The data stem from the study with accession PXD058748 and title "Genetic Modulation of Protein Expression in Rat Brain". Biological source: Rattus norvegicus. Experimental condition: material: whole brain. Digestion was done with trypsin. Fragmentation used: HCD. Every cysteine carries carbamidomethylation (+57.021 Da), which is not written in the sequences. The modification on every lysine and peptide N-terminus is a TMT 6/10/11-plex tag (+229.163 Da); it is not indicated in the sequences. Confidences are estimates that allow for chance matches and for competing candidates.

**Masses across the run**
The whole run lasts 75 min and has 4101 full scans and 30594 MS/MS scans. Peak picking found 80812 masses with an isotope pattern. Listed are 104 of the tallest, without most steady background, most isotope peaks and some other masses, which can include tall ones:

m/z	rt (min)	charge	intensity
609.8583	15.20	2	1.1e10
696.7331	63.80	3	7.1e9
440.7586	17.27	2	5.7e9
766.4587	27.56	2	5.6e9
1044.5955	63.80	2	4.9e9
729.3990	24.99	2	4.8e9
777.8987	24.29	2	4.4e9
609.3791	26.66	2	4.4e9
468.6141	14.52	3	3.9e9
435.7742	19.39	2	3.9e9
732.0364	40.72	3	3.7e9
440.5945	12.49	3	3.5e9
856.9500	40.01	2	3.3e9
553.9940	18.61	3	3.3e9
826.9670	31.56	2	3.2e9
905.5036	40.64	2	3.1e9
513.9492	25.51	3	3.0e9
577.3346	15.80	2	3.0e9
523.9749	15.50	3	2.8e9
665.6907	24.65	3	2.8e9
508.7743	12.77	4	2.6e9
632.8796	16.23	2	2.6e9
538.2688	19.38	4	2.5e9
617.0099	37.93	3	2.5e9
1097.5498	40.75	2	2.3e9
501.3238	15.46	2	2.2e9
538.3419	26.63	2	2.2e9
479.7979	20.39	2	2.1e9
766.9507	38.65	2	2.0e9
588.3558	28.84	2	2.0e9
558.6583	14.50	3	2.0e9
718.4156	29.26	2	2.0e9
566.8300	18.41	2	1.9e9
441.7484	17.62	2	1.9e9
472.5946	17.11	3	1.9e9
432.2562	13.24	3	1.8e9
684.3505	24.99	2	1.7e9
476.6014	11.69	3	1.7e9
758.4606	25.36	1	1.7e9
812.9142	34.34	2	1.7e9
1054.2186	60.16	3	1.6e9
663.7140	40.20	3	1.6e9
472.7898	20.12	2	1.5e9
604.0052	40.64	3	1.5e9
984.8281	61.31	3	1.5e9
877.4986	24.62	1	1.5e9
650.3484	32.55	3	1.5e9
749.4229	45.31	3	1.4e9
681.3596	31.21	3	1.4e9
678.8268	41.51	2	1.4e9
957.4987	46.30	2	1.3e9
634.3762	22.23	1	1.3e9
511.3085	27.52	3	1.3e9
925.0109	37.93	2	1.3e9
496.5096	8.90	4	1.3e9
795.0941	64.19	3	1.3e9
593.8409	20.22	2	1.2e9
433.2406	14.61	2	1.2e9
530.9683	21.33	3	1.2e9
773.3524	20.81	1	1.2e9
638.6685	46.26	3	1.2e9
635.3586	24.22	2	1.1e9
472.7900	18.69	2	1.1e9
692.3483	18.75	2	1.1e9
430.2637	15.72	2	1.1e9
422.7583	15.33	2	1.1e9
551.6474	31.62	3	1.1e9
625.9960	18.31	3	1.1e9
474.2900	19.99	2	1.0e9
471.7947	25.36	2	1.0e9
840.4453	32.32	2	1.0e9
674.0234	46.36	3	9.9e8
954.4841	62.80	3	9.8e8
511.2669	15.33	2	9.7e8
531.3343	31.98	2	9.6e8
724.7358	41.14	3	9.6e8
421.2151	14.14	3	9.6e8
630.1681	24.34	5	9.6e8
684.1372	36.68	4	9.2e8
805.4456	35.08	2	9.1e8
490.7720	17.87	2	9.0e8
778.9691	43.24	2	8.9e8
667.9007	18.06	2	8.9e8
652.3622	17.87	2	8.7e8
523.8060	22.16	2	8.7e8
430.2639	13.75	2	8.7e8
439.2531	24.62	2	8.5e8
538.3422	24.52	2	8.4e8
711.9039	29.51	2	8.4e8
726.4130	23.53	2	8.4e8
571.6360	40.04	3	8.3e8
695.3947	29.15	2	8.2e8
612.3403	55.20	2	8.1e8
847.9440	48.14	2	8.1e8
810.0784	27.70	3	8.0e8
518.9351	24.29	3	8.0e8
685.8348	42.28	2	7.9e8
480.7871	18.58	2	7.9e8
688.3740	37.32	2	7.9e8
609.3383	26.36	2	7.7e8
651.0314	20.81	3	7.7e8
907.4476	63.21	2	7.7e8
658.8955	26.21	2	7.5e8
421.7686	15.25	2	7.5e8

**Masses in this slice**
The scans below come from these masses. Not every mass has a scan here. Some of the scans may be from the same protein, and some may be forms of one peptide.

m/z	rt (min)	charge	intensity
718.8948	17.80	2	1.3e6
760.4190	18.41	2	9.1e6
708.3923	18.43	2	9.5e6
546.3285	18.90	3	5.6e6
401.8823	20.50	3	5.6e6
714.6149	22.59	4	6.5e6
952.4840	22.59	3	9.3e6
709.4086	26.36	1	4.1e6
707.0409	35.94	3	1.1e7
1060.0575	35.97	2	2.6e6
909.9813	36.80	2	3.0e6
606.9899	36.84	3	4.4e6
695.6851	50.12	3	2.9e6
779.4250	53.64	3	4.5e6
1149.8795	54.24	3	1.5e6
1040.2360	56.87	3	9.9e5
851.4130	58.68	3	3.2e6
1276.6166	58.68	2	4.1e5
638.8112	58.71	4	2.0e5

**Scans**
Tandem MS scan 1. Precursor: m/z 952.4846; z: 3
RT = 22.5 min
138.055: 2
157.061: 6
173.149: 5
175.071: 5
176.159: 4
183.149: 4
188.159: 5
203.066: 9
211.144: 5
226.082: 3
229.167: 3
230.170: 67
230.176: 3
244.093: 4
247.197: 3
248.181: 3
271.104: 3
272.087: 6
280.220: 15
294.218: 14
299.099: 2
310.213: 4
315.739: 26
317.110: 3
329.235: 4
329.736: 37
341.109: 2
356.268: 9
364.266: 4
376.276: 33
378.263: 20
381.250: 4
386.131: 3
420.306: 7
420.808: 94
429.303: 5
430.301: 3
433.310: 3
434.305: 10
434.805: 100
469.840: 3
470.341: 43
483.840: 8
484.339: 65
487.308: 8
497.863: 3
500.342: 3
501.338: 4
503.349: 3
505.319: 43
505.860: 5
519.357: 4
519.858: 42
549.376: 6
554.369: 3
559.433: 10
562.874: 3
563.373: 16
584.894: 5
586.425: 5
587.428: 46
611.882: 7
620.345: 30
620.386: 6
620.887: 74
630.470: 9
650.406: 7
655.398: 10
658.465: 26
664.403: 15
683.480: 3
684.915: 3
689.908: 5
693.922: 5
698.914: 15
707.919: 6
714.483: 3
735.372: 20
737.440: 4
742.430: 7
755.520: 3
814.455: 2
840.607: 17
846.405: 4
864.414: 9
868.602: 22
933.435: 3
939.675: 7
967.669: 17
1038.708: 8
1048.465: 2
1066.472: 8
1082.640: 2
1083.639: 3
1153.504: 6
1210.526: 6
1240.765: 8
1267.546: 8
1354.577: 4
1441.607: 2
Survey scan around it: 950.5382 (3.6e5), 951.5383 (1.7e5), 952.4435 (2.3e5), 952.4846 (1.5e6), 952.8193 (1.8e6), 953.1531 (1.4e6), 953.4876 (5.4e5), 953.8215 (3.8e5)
Assignments: [(157.061, "internal-SS-H2O"), (175.071, "internal-SS"), (183.149, "internal-PL-CO"), (203.066, "internal-SD"), (211.144, "internal-PL"), (230.170, "whole tag"), (294.218, "b(1)(2+)"), (310.213, "internal-PLV"), (317.110, "internal-GGSD"), (329.736, "b(2)(2+)"), (376.276, "y(1)"), (378.263, "b(3)(2+)"), (381.250, "internal-APLV"), (434.805, "b(4)(2+)"), (484.339, "b(5)(2+)"), (487.308, "y(2)-H2O"), (505.319, "y(2)"), (519.858, "b(6)(2+)"), (554.369, "b(7)-H2O(2+)"), (559.433, "a(1)"), (563.373, "b(7)(2+)"), (587.428, "b(1)"), (611.882, "b(8)-H2O(2+)"), (620.345, "y(3)"), (620.887, "b(8)(2+)"), (630.470, "a(2)"), (655.398, "b(9)-H2O(2+)"), (658.465, "b(2)"), (664.403, "b(9)(2+)"), (698.914, "b(10)-H2O(2+)"), (707.919, "b(10)(2+)"), (735.372, "y(4)"), (742.430, "b(11)-H2O(2+)"), (755.520, "b(3)"), (814.455, "b(13)-H2O(2+)"), (840.607, "a(4)"), (846.405, "y(5)-H2O"), (864.414, "y(5)"), (868.602, "b(4)"), (933.435, "y(6)-H2O"), (939.675, "a(5)"), (967.669, "b(5)"), (1038.708, "b(6)"), (1048.465, "y(7)-H2O"), (1066.472, "y(7)"), (1153.504, "y(8)"), (1210.526, "y(9)"), (1240.765, "b(8)"), (1267.546, "y(10)"), (1354.577, "y(11)"), (1441.607, "y(12)")]
Interpretation: KAPLVASDSSSSGGSDSEDDEK
Conf.: 0.99
From: Protein phosphatase 6, regulatory subunit 2 (Ppp6r2, A0A0G2JV49)

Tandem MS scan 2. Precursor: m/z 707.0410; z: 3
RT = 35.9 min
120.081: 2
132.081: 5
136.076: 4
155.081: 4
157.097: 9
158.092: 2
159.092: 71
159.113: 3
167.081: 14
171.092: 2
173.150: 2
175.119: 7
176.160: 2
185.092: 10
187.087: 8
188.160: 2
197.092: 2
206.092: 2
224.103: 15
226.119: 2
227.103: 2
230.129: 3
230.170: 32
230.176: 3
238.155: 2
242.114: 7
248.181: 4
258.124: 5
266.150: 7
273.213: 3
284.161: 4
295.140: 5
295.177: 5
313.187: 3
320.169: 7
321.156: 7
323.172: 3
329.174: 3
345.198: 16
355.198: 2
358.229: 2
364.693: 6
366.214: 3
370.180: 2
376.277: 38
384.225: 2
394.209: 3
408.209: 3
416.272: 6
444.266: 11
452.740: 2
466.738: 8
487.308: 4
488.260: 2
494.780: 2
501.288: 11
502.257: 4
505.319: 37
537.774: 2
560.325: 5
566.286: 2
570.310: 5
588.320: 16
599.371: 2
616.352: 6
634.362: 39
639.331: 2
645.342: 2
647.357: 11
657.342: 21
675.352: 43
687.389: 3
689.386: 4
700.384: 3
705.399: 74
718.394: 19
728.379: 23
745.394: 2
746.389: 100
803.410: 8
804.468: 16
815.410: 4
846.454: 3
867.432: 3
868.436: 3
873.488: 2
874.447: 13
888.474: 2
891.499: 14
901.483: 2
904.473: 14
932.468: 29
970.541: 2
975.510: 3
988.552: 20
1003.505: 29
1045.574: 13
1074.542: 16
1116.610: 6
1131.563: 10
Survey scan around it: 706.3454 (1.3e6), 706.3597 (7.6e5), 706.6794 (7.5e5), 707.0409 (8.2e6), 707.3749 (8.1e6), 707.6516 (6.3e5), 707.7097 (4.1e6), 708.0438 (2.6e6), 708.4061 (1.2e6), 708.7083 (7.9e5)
Assignments: [(155.081, "internal-GP"), (157.097, "internal-VG"), (159.092, "imm W"), (167.081, "internal-PS-H2O"), (185.092, "internal-PS"), (224.103, "internal-GPS-H2O"), (226.119, "internal-AGP"), (230.129, "internal-AW-CO"), (230.170, "whole tag"), (242.114, "internal-GPS"), (258.124, "internal-AW"), (266.150, "internal-PSV-H2O"), (284.161, "internal-PSV"), (345.198, "b(1)"), (355.198, "internal-PSVA"), (376.277, "y(1)"), (416.272, "a(2)"), (444.266, "b(2)"), (487.308, "y(2)-H2O"), (494.780, "y(7)(2+)"), (501.288, "b(3)"), (505.319, "y(2)"), (560.325, "a(4)"), (570.310, "b(4)-H2O"), (588.320, "b(4)"), (616.352, "y(3)-H2O"), (634.362, "y(3)"), (647.357, "a(5)"), (657.342, "b(5)-H2O"), (675.352, "b(5)"), (687.389, "y(4)-H2O"), (705.399, "y(4)"), (718.394, "a(6)"), (728.379, "b(6)-H2O"), (746.389, "b(6)"), (804.468, "y(5)"), (873.488, "y(6)-H2O"), (891.499, "y(6)"), (904.473, "a(7)"), (932.468, "b(7)"), (970.541, "y(7)-H2O"), (975.510, "a(8)"), (988.552, "y(7)"), (1003.505, "b(8)"), (1045.574, "y(8)"), (1074.542, "b(9)"), (1116.610, "y(9)"), (1131.563, "b(10)")]
Interpretation: DVGSSAWAAGPSVAEEK
Conf.: 0.99
From: Protein phosphatase 6, regulatory subunit 2 (Ppp6r2, A0A0G2JV49)

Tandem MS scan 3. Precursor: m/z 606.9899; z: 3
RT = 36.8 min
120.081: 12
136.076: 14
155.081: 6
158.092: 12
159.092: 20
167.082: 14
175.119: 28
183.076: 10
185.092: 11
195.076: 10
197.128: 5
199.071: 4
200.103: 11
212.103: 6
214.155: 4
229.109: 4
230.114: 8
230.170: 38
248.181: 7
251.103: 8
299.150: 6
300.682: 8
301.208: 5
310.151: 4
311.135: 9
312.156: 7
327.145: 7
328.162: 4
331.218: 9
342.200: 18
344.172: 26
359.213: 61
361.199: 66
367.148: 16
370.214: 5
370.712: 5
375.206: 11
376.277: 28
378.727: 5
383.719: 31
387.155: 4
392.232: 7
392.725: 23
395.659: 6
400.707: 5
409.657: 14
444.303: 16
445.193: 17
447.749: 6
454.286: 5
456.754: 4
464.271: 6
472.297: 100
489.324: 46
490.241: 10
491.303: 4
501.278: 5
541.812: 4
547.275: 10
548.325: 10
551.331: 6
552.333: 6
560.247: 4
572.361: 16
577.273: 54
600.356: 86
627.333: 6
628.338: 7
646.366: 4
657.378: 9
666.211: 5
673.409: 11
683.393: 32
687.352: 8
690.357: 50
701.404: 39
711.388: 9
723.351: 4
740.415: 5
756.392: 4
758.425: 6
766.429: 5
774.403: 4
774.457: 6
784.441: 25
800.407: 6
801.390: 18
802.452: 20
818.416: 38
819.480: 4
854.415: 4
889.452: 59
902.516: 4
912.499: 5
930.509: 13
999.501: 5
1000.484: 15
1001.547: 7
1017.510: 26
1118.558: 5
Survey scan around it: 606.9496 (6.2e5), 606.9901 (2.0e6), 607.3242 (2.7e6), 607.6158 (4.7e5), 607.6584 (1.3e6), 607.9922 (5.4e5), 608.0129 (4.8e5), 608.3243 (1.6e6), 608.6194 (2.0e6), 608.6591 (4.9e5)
Assignments: [(158.092, "y(1)-NH3"), (159.092, "imm W"), (175.119, "y(1)"), (200.103, "internal-QA"), (212.103, "internal-QT-H2O"), (230.114, "internal-QT"), (230.170, "whole tag"), (328.162, "internal-QAQ"), (331.218, "a(1)"), (344.172, "y(2)-NH3"), (359.213, "b(1)"), (361.199, "y(2)"), (400.707, "y(6)-H2O(2+)"), (444.303, "a(2)"), (454.286, "b(2)-H2O"), (472.297, "b(2)"), (490.241, "y(3)"), (560.247, "y(4)-NH3"), (572.361, "a(3)"), (577.273, "y(4)"), (600.356, "b(3)"), (673.409, "a(4)"), (683.393, "b(4)-H2O"), (690.357, "y(5)"), (701.404, "b(4)"), (774.457, "a(5)"), (784.441, "b(5)-H2O"), (800.407, "y(6)-H2O"), (801.390, "y(6)-NH3"), (802.452, "b(5)"), (818.416, "y(6)"), (889.452, "y(7)"), (902.516, "a(6)"), (912.499, "b(6)-H2O"), (930.509, "b(6)"), (999.501, "y(8)-H2O"), (1000.484, "y(8)-NH3"), (1001.547, "b(7)"), (1017.510, "y(8)"), (1118.558, "y(9)")]
Interpretation: ELQTTQAQLSEWR
Conf.: 0.99
From: Myosin heavy chain 14 (Myh14, A0A8I6A9A3)

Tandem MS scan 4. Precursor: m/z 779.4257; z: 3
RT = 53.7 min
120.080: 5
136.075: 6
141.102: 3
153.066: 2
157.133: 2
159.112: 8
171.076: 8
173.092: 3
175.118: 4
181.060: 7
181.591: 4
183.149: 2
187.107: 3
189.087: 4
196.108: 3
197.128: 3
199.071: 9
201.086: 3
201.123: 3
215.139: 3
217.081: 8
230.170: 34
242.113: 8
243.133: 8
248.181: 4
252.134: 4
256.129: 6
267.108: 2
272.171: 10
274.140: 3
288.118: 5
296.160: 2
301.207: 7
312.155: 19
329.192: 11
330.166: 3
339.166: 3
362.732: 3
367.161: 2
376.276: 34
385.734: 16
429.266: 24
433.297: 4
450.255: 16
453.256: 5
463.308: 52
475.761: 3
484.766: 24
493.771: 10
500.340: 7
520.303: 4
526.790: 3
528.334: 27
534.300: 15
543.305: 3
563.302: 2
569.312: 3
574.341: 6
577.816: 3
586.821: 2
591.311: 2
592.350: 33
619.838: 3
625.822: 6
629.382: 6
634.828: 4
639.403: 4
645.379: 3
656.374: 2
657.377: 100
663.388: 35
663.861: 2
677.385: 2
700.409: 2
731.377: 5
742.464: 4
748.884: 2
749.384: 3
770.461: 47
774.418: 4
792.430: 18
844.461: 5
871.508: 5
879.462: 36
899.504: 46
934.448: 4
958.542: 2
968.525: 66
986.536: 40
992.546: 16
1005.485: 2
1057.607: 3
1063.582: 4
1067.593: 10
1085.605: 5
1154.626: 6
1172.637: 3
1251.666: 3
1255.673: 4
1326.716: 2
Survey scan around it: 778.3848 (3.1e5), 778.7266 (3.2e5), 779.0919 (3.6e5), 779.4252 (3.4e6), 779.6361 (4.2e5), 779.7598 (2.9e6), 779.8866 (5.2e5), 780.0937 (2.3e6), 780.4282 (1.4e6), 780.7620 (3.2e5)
Assignments: [(159.112, "internal-SV-CO"), (171.076, "internal-ST-H2O"), (173.092, "internal-TA"), (187.107, "internal-SV"), (189.087, "internal-ST"), (199.071, "internal-ES-H2O"), (201.086, "internal-EA"), (201.123, "internal-LS"), (215.139, "internal-EL-CO"), (217.081, "internal-ES"), (230.170, "whole tag"), (243.133, "internal-EL"), (256.129, "internal-SVS-H2O"), (274.140, "internal-SVS"), (288.118, "internal-SEA"), (301.207, "b(1)"), (312.155, "internal-LES-H2O"), (330.166, "internal-LES"), (376.276, "y(1)"), (429.266, "b(2)"), (463.308, "y(2)"), (500.340, "a(3)"), (528.334, "b(3)"), (574.341, "y(3)-H2O"), (592.350, "y(3)"), (629.382, "a(4)"), (645.379, "y(4)-H2O"), (657.377, "b(4)"), (663.388, "y(4)"), (742.464, "a(5)"), (770.461, "b(5)"), (774.418, "y(5)-H2O"), (792.430, "y(5)"), (871.508, "a(6)"), (879.462, "y(6)"), (899.504, "b(6)"), (958.542, "a(7)"), (968.525, "b(7)-H2O"), (986.536, "b(7)"), (992.546, "y(7)"), (1057.607, "a(8)"), (1063.582, "y(8)"), (1067.593, "b(8)-H2O"), (1085.605, "b(8)"), (1154.626, "b(9)-H2O"), (1172.637, "b(9)"), (1251.666, "y(10)"), (1255.673, "b(10)-H2O"), (1326.716, "b(11)-H2O")]
Interpretation: AQVELESVSTALSEAESK
Conf.: 0.99
From: Myosin heavy chain 14 (Myh14, A0A8I6A9A3)

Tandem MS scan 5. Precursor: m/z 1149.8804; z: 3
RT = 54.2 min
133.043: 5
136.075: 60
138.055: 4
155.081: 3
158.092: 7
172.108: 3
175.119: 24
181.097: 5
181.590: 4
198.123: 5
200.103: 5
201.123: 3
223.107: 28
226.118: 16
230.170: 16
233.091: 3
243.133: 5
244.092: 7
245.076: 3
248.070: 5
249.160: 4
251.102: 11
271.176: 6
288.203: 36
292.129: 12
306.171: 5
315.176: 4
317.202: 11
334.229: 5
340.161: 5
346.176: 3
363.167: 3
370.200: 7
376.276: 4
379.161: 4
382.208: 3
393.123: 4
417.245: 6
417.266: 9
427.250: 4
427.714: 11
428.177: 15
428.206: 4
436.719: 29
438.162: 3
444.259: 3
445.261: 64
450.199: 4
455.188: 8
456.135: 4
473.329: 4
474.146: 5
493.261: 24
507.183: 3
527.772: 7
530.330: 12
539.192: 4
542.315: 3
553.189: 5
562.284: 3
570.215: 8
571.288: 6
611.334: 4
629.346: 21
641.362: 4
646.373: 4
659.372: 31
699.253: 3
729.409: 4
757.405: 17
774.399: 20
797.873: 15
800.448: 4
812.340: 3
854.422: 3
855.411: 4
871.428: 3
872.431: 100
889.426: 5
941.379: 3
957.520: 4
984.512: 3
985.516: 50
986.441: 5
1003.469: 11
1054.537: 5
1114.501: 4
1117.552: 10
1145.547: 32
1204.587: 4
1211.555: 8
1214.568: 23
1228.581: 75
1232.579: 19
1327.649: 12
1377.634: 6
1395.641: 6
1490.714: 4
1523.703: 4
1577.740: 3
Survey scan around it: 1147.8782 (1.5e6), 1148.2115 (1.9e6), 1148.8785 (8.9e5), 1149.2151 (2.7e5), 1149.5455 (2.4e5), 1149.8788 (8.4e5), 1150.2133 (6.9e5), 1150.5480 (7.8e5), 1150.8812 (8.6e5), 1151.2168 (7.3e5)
Assignments: [(133.043, "imm C(cam)"), (136.075, "imm Y"), (158.092, "y(1)-NH3"), (172.108, "internal-QA-CO"), (175.119, "y(1)"), (198.123, "internal-QP-CO"), (200.103, "internal-QA"), (223.107, "internal-SY-CO"), (226.118, "internal-QP"), (230.170, "whole tag"), (233.091, "internal-SY-H2O"), (243.133, "internal-EL"), (244.092, "internal-QD"), (245.076, "internal-DE"), (248.070, "internal-CS"), (251.102, "internal-SY"), (271.176, "y(2)-NH3"), (288.203, "y(2)"), (292.129, "internal-YQ"), (317.202, "b(1)"), (340.161, "internal-PQN"), (363.167, "internal-YQA"), (379.161, "internal-SYQ"), (417.245, "y(3)"), (417.266, "a(2)"), (427.250, "b(2)-H2O"), (428.177, "internal-PSQD"), (445.261, "b(2)"), (450.199, "internal-SYQA"), (455.188, "internal-PQND"), (474.146, "internal-NDDE"), (530.330, "y(4)"), (539.192, "internal-CSYQ"), (542.315, "b(3)"), (570.215, "internal-PQNDD"), (611.334, "b(4)-H2O"), (629.346, "b(4)"), (641.362, "y(5)-H2O"), (659.372, "y(5)"), (729.409, "a(5)"), (757.405, "b(5)"), (774.399, "y(6)"), (854.422, "b(6)-H2O"), (855.411, "b(6)-NH3"), (872.431, "b(6)"), (889.426, "y(7)"), (957.520, "a(7)"), (985.516, "b(7)"), (986.441, "y(8)-NH3"), (1003.469, "y(8)"), (1114.501, "y(9)-NH3"), (1117.552, "a(8)"), (1145.547, "b(8)"), (1204.587, "a(9)"), (1211.555, "y(10)-NH3"), (1214.568, "b(9)-H2O"), (1228.581, "y(10)"), (1232.579, "b(9)"), (1327.649, "y(11)"), (1377.634, "b(10)-H2O"), (1395.641, "b(10)"), (1490.714, "y(12)"), (1523.703, "b(11)"), (1577.740, "y(13)")]
Interpretation: SQPSQDLCSYQALYSYVPQNDDELELR
Conf.: 0.99
From: Sorbin and SH3 domain containing 1 (Sorbs1, A0ABK0LDC1)

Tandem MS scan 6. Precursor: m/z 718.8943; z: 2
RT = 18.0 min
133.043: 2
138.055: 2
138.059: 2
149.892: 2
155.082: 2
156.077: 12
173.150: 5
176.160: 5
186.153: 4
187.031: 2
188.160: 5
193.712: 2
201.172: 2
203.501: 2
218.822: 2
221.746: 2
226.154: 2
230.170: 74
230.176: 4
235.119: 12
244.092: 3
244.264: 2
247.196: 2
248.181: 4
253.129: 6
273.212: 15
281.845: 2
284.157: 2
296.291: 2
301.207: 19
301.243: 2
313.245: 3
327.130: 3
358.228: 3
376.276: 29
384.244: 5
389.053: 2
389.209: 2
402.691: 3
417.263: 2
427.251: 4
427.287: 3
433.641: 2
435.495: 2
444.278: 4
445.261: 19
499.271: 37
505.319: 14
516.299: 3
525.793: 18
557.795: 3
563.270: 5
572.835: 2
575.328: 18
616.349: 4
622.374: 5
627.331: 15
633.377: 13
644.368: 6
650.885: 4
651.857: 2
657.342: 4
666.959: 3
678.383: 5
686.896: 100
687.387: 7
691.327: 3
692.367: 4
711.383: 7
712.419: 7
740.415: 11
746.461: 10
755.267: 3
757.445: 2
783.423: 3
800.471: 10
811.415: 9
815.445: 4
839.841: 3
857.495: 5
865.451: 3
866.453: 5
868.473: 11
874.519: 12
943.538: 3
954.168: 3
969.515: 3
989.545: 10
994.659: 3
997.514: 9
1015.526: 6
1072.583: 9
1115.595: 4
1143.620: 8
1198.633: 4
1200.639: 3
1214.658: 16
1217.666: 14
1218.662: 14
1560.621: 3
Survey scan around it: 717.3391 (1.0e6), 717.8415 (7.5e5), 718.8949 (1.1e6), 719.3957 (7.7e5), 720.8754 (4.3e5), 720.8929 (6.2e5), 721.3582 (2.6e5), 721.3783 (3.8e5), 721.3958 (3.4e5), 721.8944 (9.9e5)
Assignments: [(230.170, "whole tag"), (273.212, "a(1)"), (301.207, "b(1)"), (376.276, "y(1)"), (384.244, "b(2)-CH4SO"), (499.271, "b(3)-CH4SO"), (505.319, "y(2)"), (563.270, "b(3)"), (616.349, "y(3)-NH3"), (627.331, "b(4)-CH4SO"), (633.377, "y(3)"), (686.896, "prec-CH4SO(2+)"), (691.327, "b(4)"), (740.415, "b(5)-CH4SO"), (746.461, "y(4)"), (857.495, "y(5)-NH3"), (868.473, "b(6)-CH4SO"), (874.519, "y(5)"), (989.545, "y(6)"), (997.514, "b(7)-CH4SO"), (1072.583, "y(7)-CH4SO")]
Interpretation: AM[+15.9949]DQLQEK
Conf.: 0.99
From: Pleckstrin homology-like domain, family B, member 1 (Phldb1, A0ABK0LXJ5)

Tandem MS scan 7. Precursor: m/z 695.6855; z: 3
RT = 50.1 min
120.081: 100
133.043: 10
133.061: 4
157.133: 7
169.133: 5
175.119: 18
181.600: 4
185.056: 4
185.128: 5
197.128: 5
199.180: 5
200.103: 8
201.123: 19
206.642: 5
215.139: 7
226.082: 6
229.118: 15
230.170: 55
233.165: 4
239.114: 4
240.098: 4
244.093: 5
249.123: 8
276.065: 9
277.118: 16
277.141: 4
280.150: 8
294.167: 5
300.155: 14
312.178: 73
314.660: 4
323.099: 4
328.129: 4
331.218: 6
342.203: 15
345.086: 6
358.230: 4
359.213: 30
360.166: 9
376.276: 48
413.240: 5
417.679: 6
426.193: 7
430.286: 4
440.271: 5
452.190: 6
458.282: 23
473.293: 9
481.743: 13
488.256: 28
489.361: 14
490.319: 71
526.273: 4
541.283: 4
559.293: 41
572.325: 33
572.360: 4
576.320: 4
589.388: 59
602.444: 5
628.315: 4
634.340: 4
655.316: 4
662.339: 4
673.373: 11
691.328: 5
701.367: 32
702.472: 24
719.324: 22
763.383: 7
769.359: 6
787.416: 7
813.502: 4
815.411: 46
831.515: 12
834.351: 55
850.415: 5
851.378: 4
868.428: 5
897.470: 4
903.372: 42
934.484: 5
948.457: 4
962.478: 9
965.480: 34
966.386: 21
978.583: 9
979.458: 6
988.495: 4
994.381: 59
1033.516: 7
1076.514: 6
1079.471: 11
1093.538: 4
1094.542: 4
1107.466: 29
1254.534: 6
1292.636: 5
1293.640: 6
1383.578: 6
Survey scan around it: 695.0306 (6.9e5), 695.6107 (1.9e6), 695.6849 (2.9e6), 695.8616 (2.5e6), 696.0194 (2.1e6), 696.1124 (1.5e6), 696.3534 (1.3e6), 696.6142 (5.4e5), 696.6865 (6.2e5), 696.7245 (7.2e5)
Assignments: [(120.081, "imm F"), (133.043, "imm C(cam)"), (230.170, "whole tag"), (249.123, "internal-FE-CO"), (276.065, "internal-CD"), (277.118, "internal-FE"), (331.218, "a(1)"), (342.203, "internal-EIV"), (359.213, "b(1)"), (376.276, "y(1)"), (473.293, "y(2)-NH3"), (488.256, "b(2)"), (490.319, "y(2)"), (541.283, "b(3)-H2O"), (559.293, "b(3)"), (572.360, "y(3)-NH3"), (589.388, "y(3)"), (691.328, "a(4)"), (702.472, "y(4)"), (719.324, "b(4)"), (813.502, "y(5)-H2O"), (831.515, "y(5)"), (834.351, "b(5)"), (966.386, "a(6)"), (978.583, "y(6)"), (994.381, "b(6)"), (1079.471, "a(7)"), (1107.466, "b(7)"), (1254.534, "b(8)"), (1383.578, "b(9)")]
Interpretation: EEACDCLFEIVNK
Conf.: 0.99
From: Exportin-T (Xpot, A0A8I5ZT11)
Probably co-isolated: QFEESEEFQTLLK (3+), giving y(2) 489.361, y(3) 602.444, b(3) 634.340, b(4) 763.383, b(5) 850.415, b(6) 979.458

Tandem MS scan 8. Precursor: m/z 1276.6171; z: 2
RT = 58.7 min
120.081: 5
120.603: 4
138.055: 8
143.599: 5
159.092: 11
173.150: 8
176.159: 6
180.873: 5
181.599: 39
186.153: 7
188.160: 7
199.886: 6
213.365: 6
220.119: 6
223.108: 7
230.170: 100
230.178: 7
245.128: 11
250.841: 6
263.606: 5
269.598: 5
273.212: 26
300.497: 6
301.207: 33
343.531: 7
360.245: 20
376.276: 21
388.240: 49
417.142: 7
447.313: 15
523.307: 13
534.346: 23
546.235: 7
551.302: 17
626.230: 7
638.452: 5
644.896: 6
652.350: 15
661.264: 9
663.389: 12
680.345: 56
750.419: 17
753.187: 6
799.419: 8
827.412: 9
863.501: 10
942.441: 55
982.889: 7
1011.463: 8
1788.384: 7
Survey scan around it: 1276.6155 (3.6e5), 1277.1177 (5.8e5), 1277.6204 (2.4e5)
Assignments: [(120.081, "imm F"), (159.092, "imm W"), (230.170, "whole tag"), (245.128, "internal-PF"), (273.212, "a(1)"), (301.207, "b(1)"), (360.245, "a(2)"), (376.276, "y(1)"), (388.240, "b(2)"), (417.142, "internal-WDD"), (447.313, "y(2)"), (523.307, "a(3)"), (534.346, "y(3)"), (546.235, "internal-PFWD"), (551.302, "b(3)"), (652.350, "a(4)"), (661.264, "internal-PFWDD"), (663.389, "y(4)"), (680.345, "b(4)"), (750.419, "y(5)"), (799.419, "a(5)"), (827.412, "b(5)"), (863.501, "y(6)"), (942.441, "b(6)"), (1011.463, "b(7)-H2O")]
Interpretation: ASYEFDSPFWDDISESAK
Conf.: 0.99
From: Calcium/calmodulin-dependent protein kinase type 1B (Pnck, O70150)

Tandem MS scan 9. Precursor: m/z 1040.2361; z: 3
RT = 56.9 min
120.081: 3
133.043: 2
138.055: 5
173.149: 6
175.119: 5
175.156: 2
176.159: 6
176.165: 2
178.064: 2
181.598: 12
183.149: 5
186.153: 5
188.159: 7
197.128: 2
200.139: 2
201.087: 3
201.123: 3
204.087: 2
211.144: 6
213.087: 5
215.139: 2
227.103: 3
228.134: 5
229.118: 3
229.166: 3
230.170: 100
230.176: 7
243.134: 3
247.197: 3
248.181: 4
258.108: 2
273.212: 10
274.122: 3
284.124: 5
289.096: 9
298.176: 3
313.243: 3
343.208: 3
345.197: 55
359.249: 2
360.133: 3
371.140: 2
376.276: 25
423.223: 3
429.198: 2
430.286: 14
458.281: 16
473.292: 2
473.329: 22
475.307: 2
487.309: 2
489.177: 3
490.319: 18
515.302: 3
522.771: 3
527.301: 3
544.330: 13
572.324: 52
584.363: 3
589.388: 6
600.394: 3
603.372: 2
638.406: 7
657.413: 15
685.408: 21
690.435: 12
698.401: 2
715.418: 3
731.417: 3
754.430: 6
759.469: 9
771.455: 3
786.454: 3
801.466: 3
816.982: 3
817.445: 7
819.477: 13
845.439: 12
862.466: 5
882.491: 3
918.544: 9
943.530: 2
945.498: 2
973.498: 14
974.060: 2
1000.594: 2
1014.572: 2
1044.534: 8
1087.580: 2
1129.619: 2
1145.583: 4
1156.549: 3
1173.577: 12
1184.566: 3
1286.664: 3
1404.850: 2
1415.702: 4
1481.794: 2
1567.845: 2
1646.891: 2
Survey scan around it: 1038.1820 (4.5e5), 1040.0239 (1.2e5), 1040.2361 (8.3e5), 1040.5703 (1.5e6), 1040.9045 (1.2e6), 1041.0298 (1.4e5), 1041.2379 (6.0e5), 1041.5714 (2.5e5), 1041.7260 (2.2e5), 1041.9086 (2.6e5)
Assignments: [(133.043, "imm C(cam)"), (200.139, "internal-LN-CO"), (201.087, "internal-AE"), (201.123, "internal-TV"), (215.139, "internal-EL-CO"), (228.134, "internal-LN"), (229.118, "internal-DL"), (230.170, "whole tag"), (243.134, "internal-EL"), (274.122, "internal-LC"), (289.096, "internal-CQ"), (345.197, "b(1)"), (359.249, "y(1)-NH3"), (360.133, "internal-CQA"), (376.276, "y(1)"), (429.198, "internal-LEAD"), (430.286, "a(2)"), (458.281, "b(2)"), (473.292, "y(2)-NH3"), (487.309, "internal-EK"), (489.177, "internal-CQAE"), (490.319, "y(2)"), (544.330, "a(3)"), (572.324, "b(3)"), (589.388, "y(3)"), (600.394, "internal-LEK"), (638.406, "y(7)(2+)"), (657.413, "a(4)"), (685.408, "b(4)"), (690.435, "y(4)"), (715.418, "internal-DLEK"), (759.469, "y(9)(2+)"), (801.466, "y(5)-H2O"), (816.982, "y(10)(2+)"), (817.445, "a(5)"), (819.477, "y(5)"), (845.439, "b(5)"), (918.544, "y(6)"), (945.498, "a(6)"), (973.498, "b(6)"), (1044.534, "b(7)"), (1145.583, "a(8)"), (1156.549, "b(8)-NH3"), (1173.577, "b(8)"), (1286.664, "b(9)"), (1404.850, "y(8)"), (1415.702, "b(10)")]
Interpretation: DLNLCQAELEADLEKVETVNK
Conf.: 0.99
From: Sorbin and SH3 domain containing 1 (Sorbs1, A0ABK0LDC1)

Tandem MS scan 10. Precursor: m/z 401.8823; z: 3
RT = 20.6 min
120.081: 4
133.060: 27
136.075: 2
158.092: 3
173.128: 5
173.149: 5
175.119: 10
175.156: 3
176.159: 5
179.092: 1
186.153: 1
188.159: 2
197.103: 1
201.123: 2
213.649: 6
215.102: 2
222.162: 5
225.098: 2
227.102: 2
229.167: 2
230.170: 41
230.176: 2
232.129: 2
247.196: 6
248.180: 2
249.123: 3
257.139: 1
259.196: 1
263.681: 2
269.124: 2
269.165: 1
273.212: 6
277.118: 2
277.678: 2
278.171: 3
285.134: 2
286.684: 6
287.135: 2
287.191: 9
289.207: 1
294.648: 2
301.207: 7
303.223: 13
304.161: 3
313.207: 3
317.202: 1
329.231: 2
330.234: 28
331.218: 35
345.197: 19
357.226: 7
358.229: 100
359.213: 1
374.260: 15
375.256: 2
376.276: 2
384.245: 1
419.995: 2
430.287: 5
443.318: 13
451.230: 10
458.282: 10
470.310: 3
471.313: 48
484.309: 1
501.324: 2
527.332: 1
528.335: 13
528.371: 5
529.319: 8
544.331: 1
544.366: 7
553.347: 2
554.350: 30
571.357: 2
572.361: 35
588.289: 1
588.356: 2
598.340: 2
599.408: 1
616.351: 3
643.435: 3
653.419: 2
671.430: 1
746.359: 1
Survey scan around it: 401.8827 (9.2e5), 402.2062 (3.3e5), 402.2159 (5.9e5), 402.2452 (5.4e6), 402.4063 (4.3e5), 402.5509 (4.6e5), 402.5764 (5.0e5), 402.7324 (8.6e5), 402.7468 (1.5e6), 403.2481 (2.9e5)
Assignments: [(120.081, "imm F"), (158.092, "y(1)-NH3"), (175.119, "y(1)"), (230.170, "whole tag"), (287.135, "y(2)-NH3"), (294.648, "y(4)(2+)"), (304.161, "y(2)"), (317.202, "a(1)"), (345.197, "b(1)"), (430.287, "a(2)"), (451.230, "y(3)"), (458.282, "b(2)"), (501.324, "a(3)"), (529.319, "b(3)"), (588.289, "y(4)"), (588.356, "a(4)"), (598.340, "b(4)-H2O"), (616.351, "b(4)"), (746.359, "y(6)")]
Interpretation: DLASHFER
Conf.: 0.90
From: Sorbin and SH3 domain containing 1 (Sorbs1, A0ABK0LDC1)

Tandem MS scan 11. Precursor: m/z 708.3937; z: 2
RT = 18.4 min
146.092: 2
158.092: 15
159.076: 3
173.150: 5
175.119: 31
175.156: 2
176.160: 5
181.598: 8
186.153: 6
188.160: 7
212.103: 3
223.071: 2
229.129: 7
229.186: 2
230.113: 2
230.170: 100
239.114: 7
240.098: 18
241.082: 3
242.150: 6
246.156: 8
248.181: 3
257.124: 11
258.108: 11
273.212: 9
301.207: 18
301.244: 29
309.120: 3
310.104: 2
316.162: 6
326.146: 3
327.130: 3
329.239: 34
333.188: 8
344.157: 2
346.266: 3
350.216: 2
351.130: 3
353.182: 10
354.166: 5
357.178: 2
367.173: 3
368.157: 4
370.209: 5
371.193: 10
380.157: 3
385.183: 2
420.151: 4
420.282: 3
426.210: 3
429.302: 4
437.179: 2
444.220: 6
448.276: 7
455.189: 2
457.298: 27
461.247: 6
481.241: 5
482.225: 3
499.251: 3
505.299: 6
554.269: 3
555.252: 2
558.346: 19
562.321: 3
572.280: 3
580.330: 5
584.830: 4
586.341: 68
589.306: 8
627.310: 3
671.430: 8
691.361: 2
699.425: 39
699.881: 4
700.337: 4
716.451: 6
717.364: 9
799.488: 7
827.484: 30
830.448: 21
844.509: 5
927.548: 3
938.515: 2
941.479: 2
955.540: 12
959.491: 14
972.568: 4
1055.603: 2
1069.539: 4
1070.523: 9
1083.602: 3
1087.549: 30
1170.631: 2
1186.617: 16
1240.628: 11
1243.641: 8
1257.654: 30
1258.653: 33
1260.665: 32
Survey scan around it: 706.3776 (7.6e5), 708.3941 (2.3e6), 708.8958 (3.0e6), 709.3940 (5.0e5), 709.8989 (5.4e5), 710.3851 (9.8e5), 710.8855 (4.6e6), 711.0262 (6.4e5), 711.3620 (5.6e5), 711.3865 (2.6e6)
Assignments: [(158.092, "y(1)-NH3"), (159.076, "internal-SA"), (175.119, "y(1)"), (229.129, "y(2)-NH3"), (230.113, "internal-QE-CO"), (230.170, "whole tag"), (240.098, "internal-QE-H2O"), (242.150, "internal-LQ"), (246.156, "y(2)"), (257.124, "internal-QQ"), (258.108, "internal-QE"), (301.244, "a(1)"), (316.162, "y(3)-NH3"), (326.146, "internal-QQS-H2O"), (329.239, "b(1)"), (333.188, "y(3)"), (344.157, "internal-QQS"), (353.182, "internal-QEL-H2O"), (370.209, "internal-LQQ"), (371.193, "internal-QEL"), (385.183, "internal-QQQ"), (429.302, "a(2)"), (444.220, "y(4)-NH3"), (457.298, "b(2)"), (461.247, "y(4)"), (499.251, "internal-QELQ"), (558.346, "a(3)"), (572.280, "y(5)-NH3"), (586.341, "b(3)"), (589.306, "y(5)"), (671.430, "a(4)"), (699.425, "b(4)"), (699.881, "prec-NH3(2+)"), (700.337, "y(6)-NH3"), (717.364, "y(6)"), (799.488, "a(5)"), (827.484, "b(5)"), (830.448, "y(7)"), (927.548, "a(6)"), (938.515, "b(6)-NH3"), (941.479, "y(8)-H2O"), (955.540, "b(6)"), (959.491, "y(8)"), (1055.603, "a(7)"), (1069.539, "y(9)-H2O"), (1070.523, "y(9)-NH3"), (1083.602, "b(7)"), (1087.549, "y(9)"), (1170.631, "b(8)")]
Interpretation: VQELQQQSAR
Conf.: 0.99
From: Myosin heavy chain 14 (Myh14, A0A8I6A9A3)

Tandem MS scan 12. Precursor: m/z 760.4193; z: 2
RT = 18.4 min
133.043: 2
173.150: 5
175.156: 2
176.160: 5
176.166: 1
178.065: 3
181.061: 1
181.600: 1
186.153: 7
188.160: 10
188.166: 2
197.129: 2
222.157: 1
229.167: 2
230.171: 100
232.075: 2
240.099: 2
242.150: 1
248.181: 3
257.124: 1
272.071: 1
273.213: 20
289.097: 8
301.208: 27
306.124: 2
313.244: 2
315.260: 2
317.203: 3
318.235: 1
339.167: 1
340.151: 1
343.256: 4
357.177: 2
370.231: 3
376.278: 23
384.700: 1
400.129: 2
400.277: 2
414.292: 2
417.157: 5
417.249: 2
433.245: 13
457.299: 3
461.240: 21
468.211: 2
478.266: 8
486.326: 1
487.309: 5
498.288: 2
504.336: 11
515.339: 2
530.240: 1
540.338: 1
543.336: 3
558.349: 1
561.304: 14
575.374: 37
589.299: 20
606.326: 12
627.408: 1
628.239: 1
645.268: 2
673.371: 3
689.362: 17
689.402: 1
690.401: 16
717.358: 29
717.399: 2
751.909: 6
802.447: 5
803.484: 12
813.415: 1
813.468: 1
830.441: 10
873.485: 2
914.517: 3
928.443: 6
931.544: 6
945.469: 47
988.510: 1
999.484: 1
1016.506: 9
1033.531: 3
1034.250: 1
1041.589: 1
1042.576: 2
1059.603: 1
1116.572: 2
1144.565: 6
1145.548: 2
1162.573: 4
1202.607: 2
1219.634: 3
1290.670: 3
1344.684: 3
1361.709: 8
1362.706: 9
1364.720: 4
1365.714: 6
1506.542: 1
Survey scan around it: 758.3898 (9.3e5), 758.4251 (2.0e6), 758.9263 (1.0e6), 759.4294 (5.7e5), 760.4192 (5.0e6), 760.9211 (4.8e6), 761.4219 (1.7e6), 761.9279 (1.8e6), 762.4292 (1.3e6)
Assignments: [(133.043, "imm C(cam)"), (230.171, "whole tag"), (242.150, "internal-QL"), (257.124, "internal-QQ"), (273.213, "a(1)"), (289.097, "internal-CQ"), (301.208, "b(1)"), (357.177, "internal-QLD"), (376.278, "y(1)"), (417.157, "internal-CQQ"), (433.245, "a(2)"), (461.240, "b(2)"), (486.326, "y(2)-H2O"), (487.309, "y(2)-NH3"), (504.336, "y(2)"), (530.240, "internal-CQQL"), (558.349, "y(3)-NH3"), (561.304, "a(3)"), (575.374, "y(3)"), (589.299, "b(3)"), (673.371, "y(4)-NH3"), (689.362, "a(4)"), (690.401, "y(4)"), (717.358, "b(4)"), (751.909, "prec-NH3(2+)"), (802.447, "a(5)"), (803.484, "y(5)"), (813.415, "b(5)-NH3"), (830.441, "b(5)"), (914.517, "y(6)-NH3"), (928.443, "b(6)-NH3"), (931.544, "y(6)"), (945.469, "b(6)"), (988.510, "a(7)"), (999.484, "b(7)-NH3"), (1016.506, "b(7)"), (1041.589, "y(7)-H2O"), (1042.576, "y(7)-NH3"), (1059.603, "y(7)"), (1116.572, "a(8)"), (1144.565, "b(8)"), (1202.607, "y(8)-NH3"), (1219.634, "y(8)")]
Interpretation: ACQQLDAQK
Conf.: 0.99
From: G patch domain-containing protein 11 (Gpatch11, F1LV52)

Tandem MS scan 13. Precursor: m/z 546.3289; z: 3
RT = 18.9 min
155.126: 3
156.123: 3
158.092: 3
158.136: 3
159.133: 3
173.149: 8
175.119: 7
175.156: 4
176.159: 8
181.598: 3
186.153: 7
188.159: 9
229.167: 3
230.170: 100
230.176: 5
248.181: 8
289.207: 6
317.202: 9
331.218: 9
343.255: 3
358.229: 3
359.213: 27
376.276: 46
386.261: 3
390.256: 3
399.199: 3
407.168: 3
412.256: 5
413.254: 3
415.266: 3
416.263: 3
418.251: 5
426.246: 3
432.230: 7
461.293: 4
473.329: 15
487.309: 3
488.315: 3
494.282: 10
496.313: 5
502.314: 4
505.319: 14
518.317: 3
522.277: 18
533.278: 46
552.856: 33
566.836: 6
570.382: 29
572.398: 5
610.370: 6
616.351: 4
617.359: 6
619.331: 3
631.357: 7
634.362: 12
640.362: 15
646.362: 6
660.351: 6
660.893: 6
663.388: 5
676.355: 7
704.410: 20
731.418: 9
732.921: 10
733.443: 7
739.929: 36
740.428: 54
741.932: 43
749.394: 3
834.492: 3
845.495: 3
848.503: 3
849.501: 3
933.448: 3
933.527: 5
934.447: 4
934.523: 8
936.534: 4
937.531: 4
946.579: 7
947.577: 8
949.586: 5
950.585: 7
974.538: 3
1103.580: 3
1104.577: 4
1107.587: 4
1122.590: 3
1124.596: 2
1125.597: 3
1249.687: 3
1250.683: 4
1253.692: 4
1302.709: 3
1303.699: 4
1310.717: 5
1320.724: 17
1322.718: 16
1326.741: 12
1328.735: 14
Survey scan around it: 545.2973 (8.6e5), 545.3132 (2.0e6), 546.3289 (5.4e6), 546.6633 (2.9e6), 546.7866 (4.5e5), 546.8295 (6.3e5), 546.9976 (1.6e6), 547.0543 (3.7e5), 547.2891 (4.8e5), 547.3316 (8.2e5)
Assignments: [(230.170, "whole tag"), (289.207, "a(1)"), (317.202, "b(1)"), (376.276, "y(1)"), (390.256, "a(2)"), (418.251, "b(2)"), (487.309, "y(2)-H2O"), (496.313, "y(4)(2+)"), (502.314, "b(5)(2+)"), (505.319, "y(2)"), (533.278, "b(3)"), (552.856, "y(5)(2+)"), (566.836, "b(6)(2+)"), (610.370, "y(6)(2+)"), (616.351, "y(3)-H2O"), (631.357, "b(7)(2+)"), (634.362, "y(3)"), (646.362, "b(4)"), (660.893, "y(7)(2+)")]
Interpretation: STDLKEEK
Conf.: 0.99
From: Transcriptional regulator ATRX (Atrx, A0A8I6GFB1)

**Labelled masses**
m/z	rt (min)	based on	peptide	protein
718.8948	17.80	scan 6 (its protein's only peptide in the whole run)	AM[+15.9949]DQLQEK	Phldb1 (rests on one peptide)
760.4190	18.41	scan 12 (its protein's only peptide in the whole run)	ACQQLDAQK	Gpatch11 (rests on one peptide)
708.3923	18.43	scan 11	VQELQQQSAR	Myh14
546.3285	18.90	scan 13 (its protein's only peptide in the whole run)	STDLKEEK	Atrx (rests on one peptide)
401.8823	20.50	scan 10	DLASHFER	Sorbs1
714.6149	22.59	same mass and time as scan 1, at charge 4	KAPLVASDSSSSGGSDSEDDEK	Ppp6r2
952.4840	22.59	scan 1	KAPLVASDSSSSGGSDSEDDEK	Ppp6r2
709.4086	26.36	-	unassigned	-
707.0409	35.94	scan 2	DVGSSAWAAGPSVAEEK	Ppp6r2
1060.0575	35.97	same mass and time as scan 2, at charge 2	DVGSSAWAAGPSVAEEK	Ppp6r2
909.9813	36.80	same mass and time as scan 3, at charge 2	ELQTTQAQLSEWR	Myh14
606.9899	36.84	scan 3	ELQTTQAQLSEWR	Myh14
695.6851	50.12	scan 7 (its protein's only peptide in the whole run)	EEACDCLFEIVNK	Xpot (rests on one peptide)
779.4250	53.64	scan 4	AQVELESVSTALSEAESK	Myh14
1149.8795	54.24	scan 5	SQPSQDLCSYQALYSYVPQNDDELELR	Sorbs1
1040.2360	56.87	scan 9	DLNLCQAELEADLEKVETVNK	Sorbs1
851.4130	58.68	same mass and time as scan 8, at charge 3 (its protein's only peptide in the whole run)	ASYEFDSPFWDDISESAK	Pnck (rests on one peptide)
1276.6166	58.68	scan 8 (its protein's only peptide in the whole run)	ASYEFDSPFWDDISESAK	Pnck (rests on one peptide)
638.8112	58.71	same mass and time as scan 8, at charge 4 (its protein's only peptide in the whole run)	ASYEFDSPFWDDISESAK	Pnck (rests on one peptide)

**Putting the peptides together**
- Scans 1 and 2: 2 peptides of Protein phosphatase 6, regulatory subunit 2 (Ppp6r2, A0A0G2JV49). These scans cover residues 734-750 and 808-829 of its 949 residues.
- Scans 3, 4 and 11: 3 peptides of Myosin heavy chain 14 (Myh14, A0A8I6A9A3). These scans cover residues 926-935, 1347-1364 and 1427-1439 of its 2041 residues.
- Scans 5, 9 and 10: 3 peptides of Sorbin and SH3 domain containing 1 (Sorbs1, A0ABK0LDC1). These scans cover residues 436-456, 708-715 and 1558-1584 of its 1623 residues.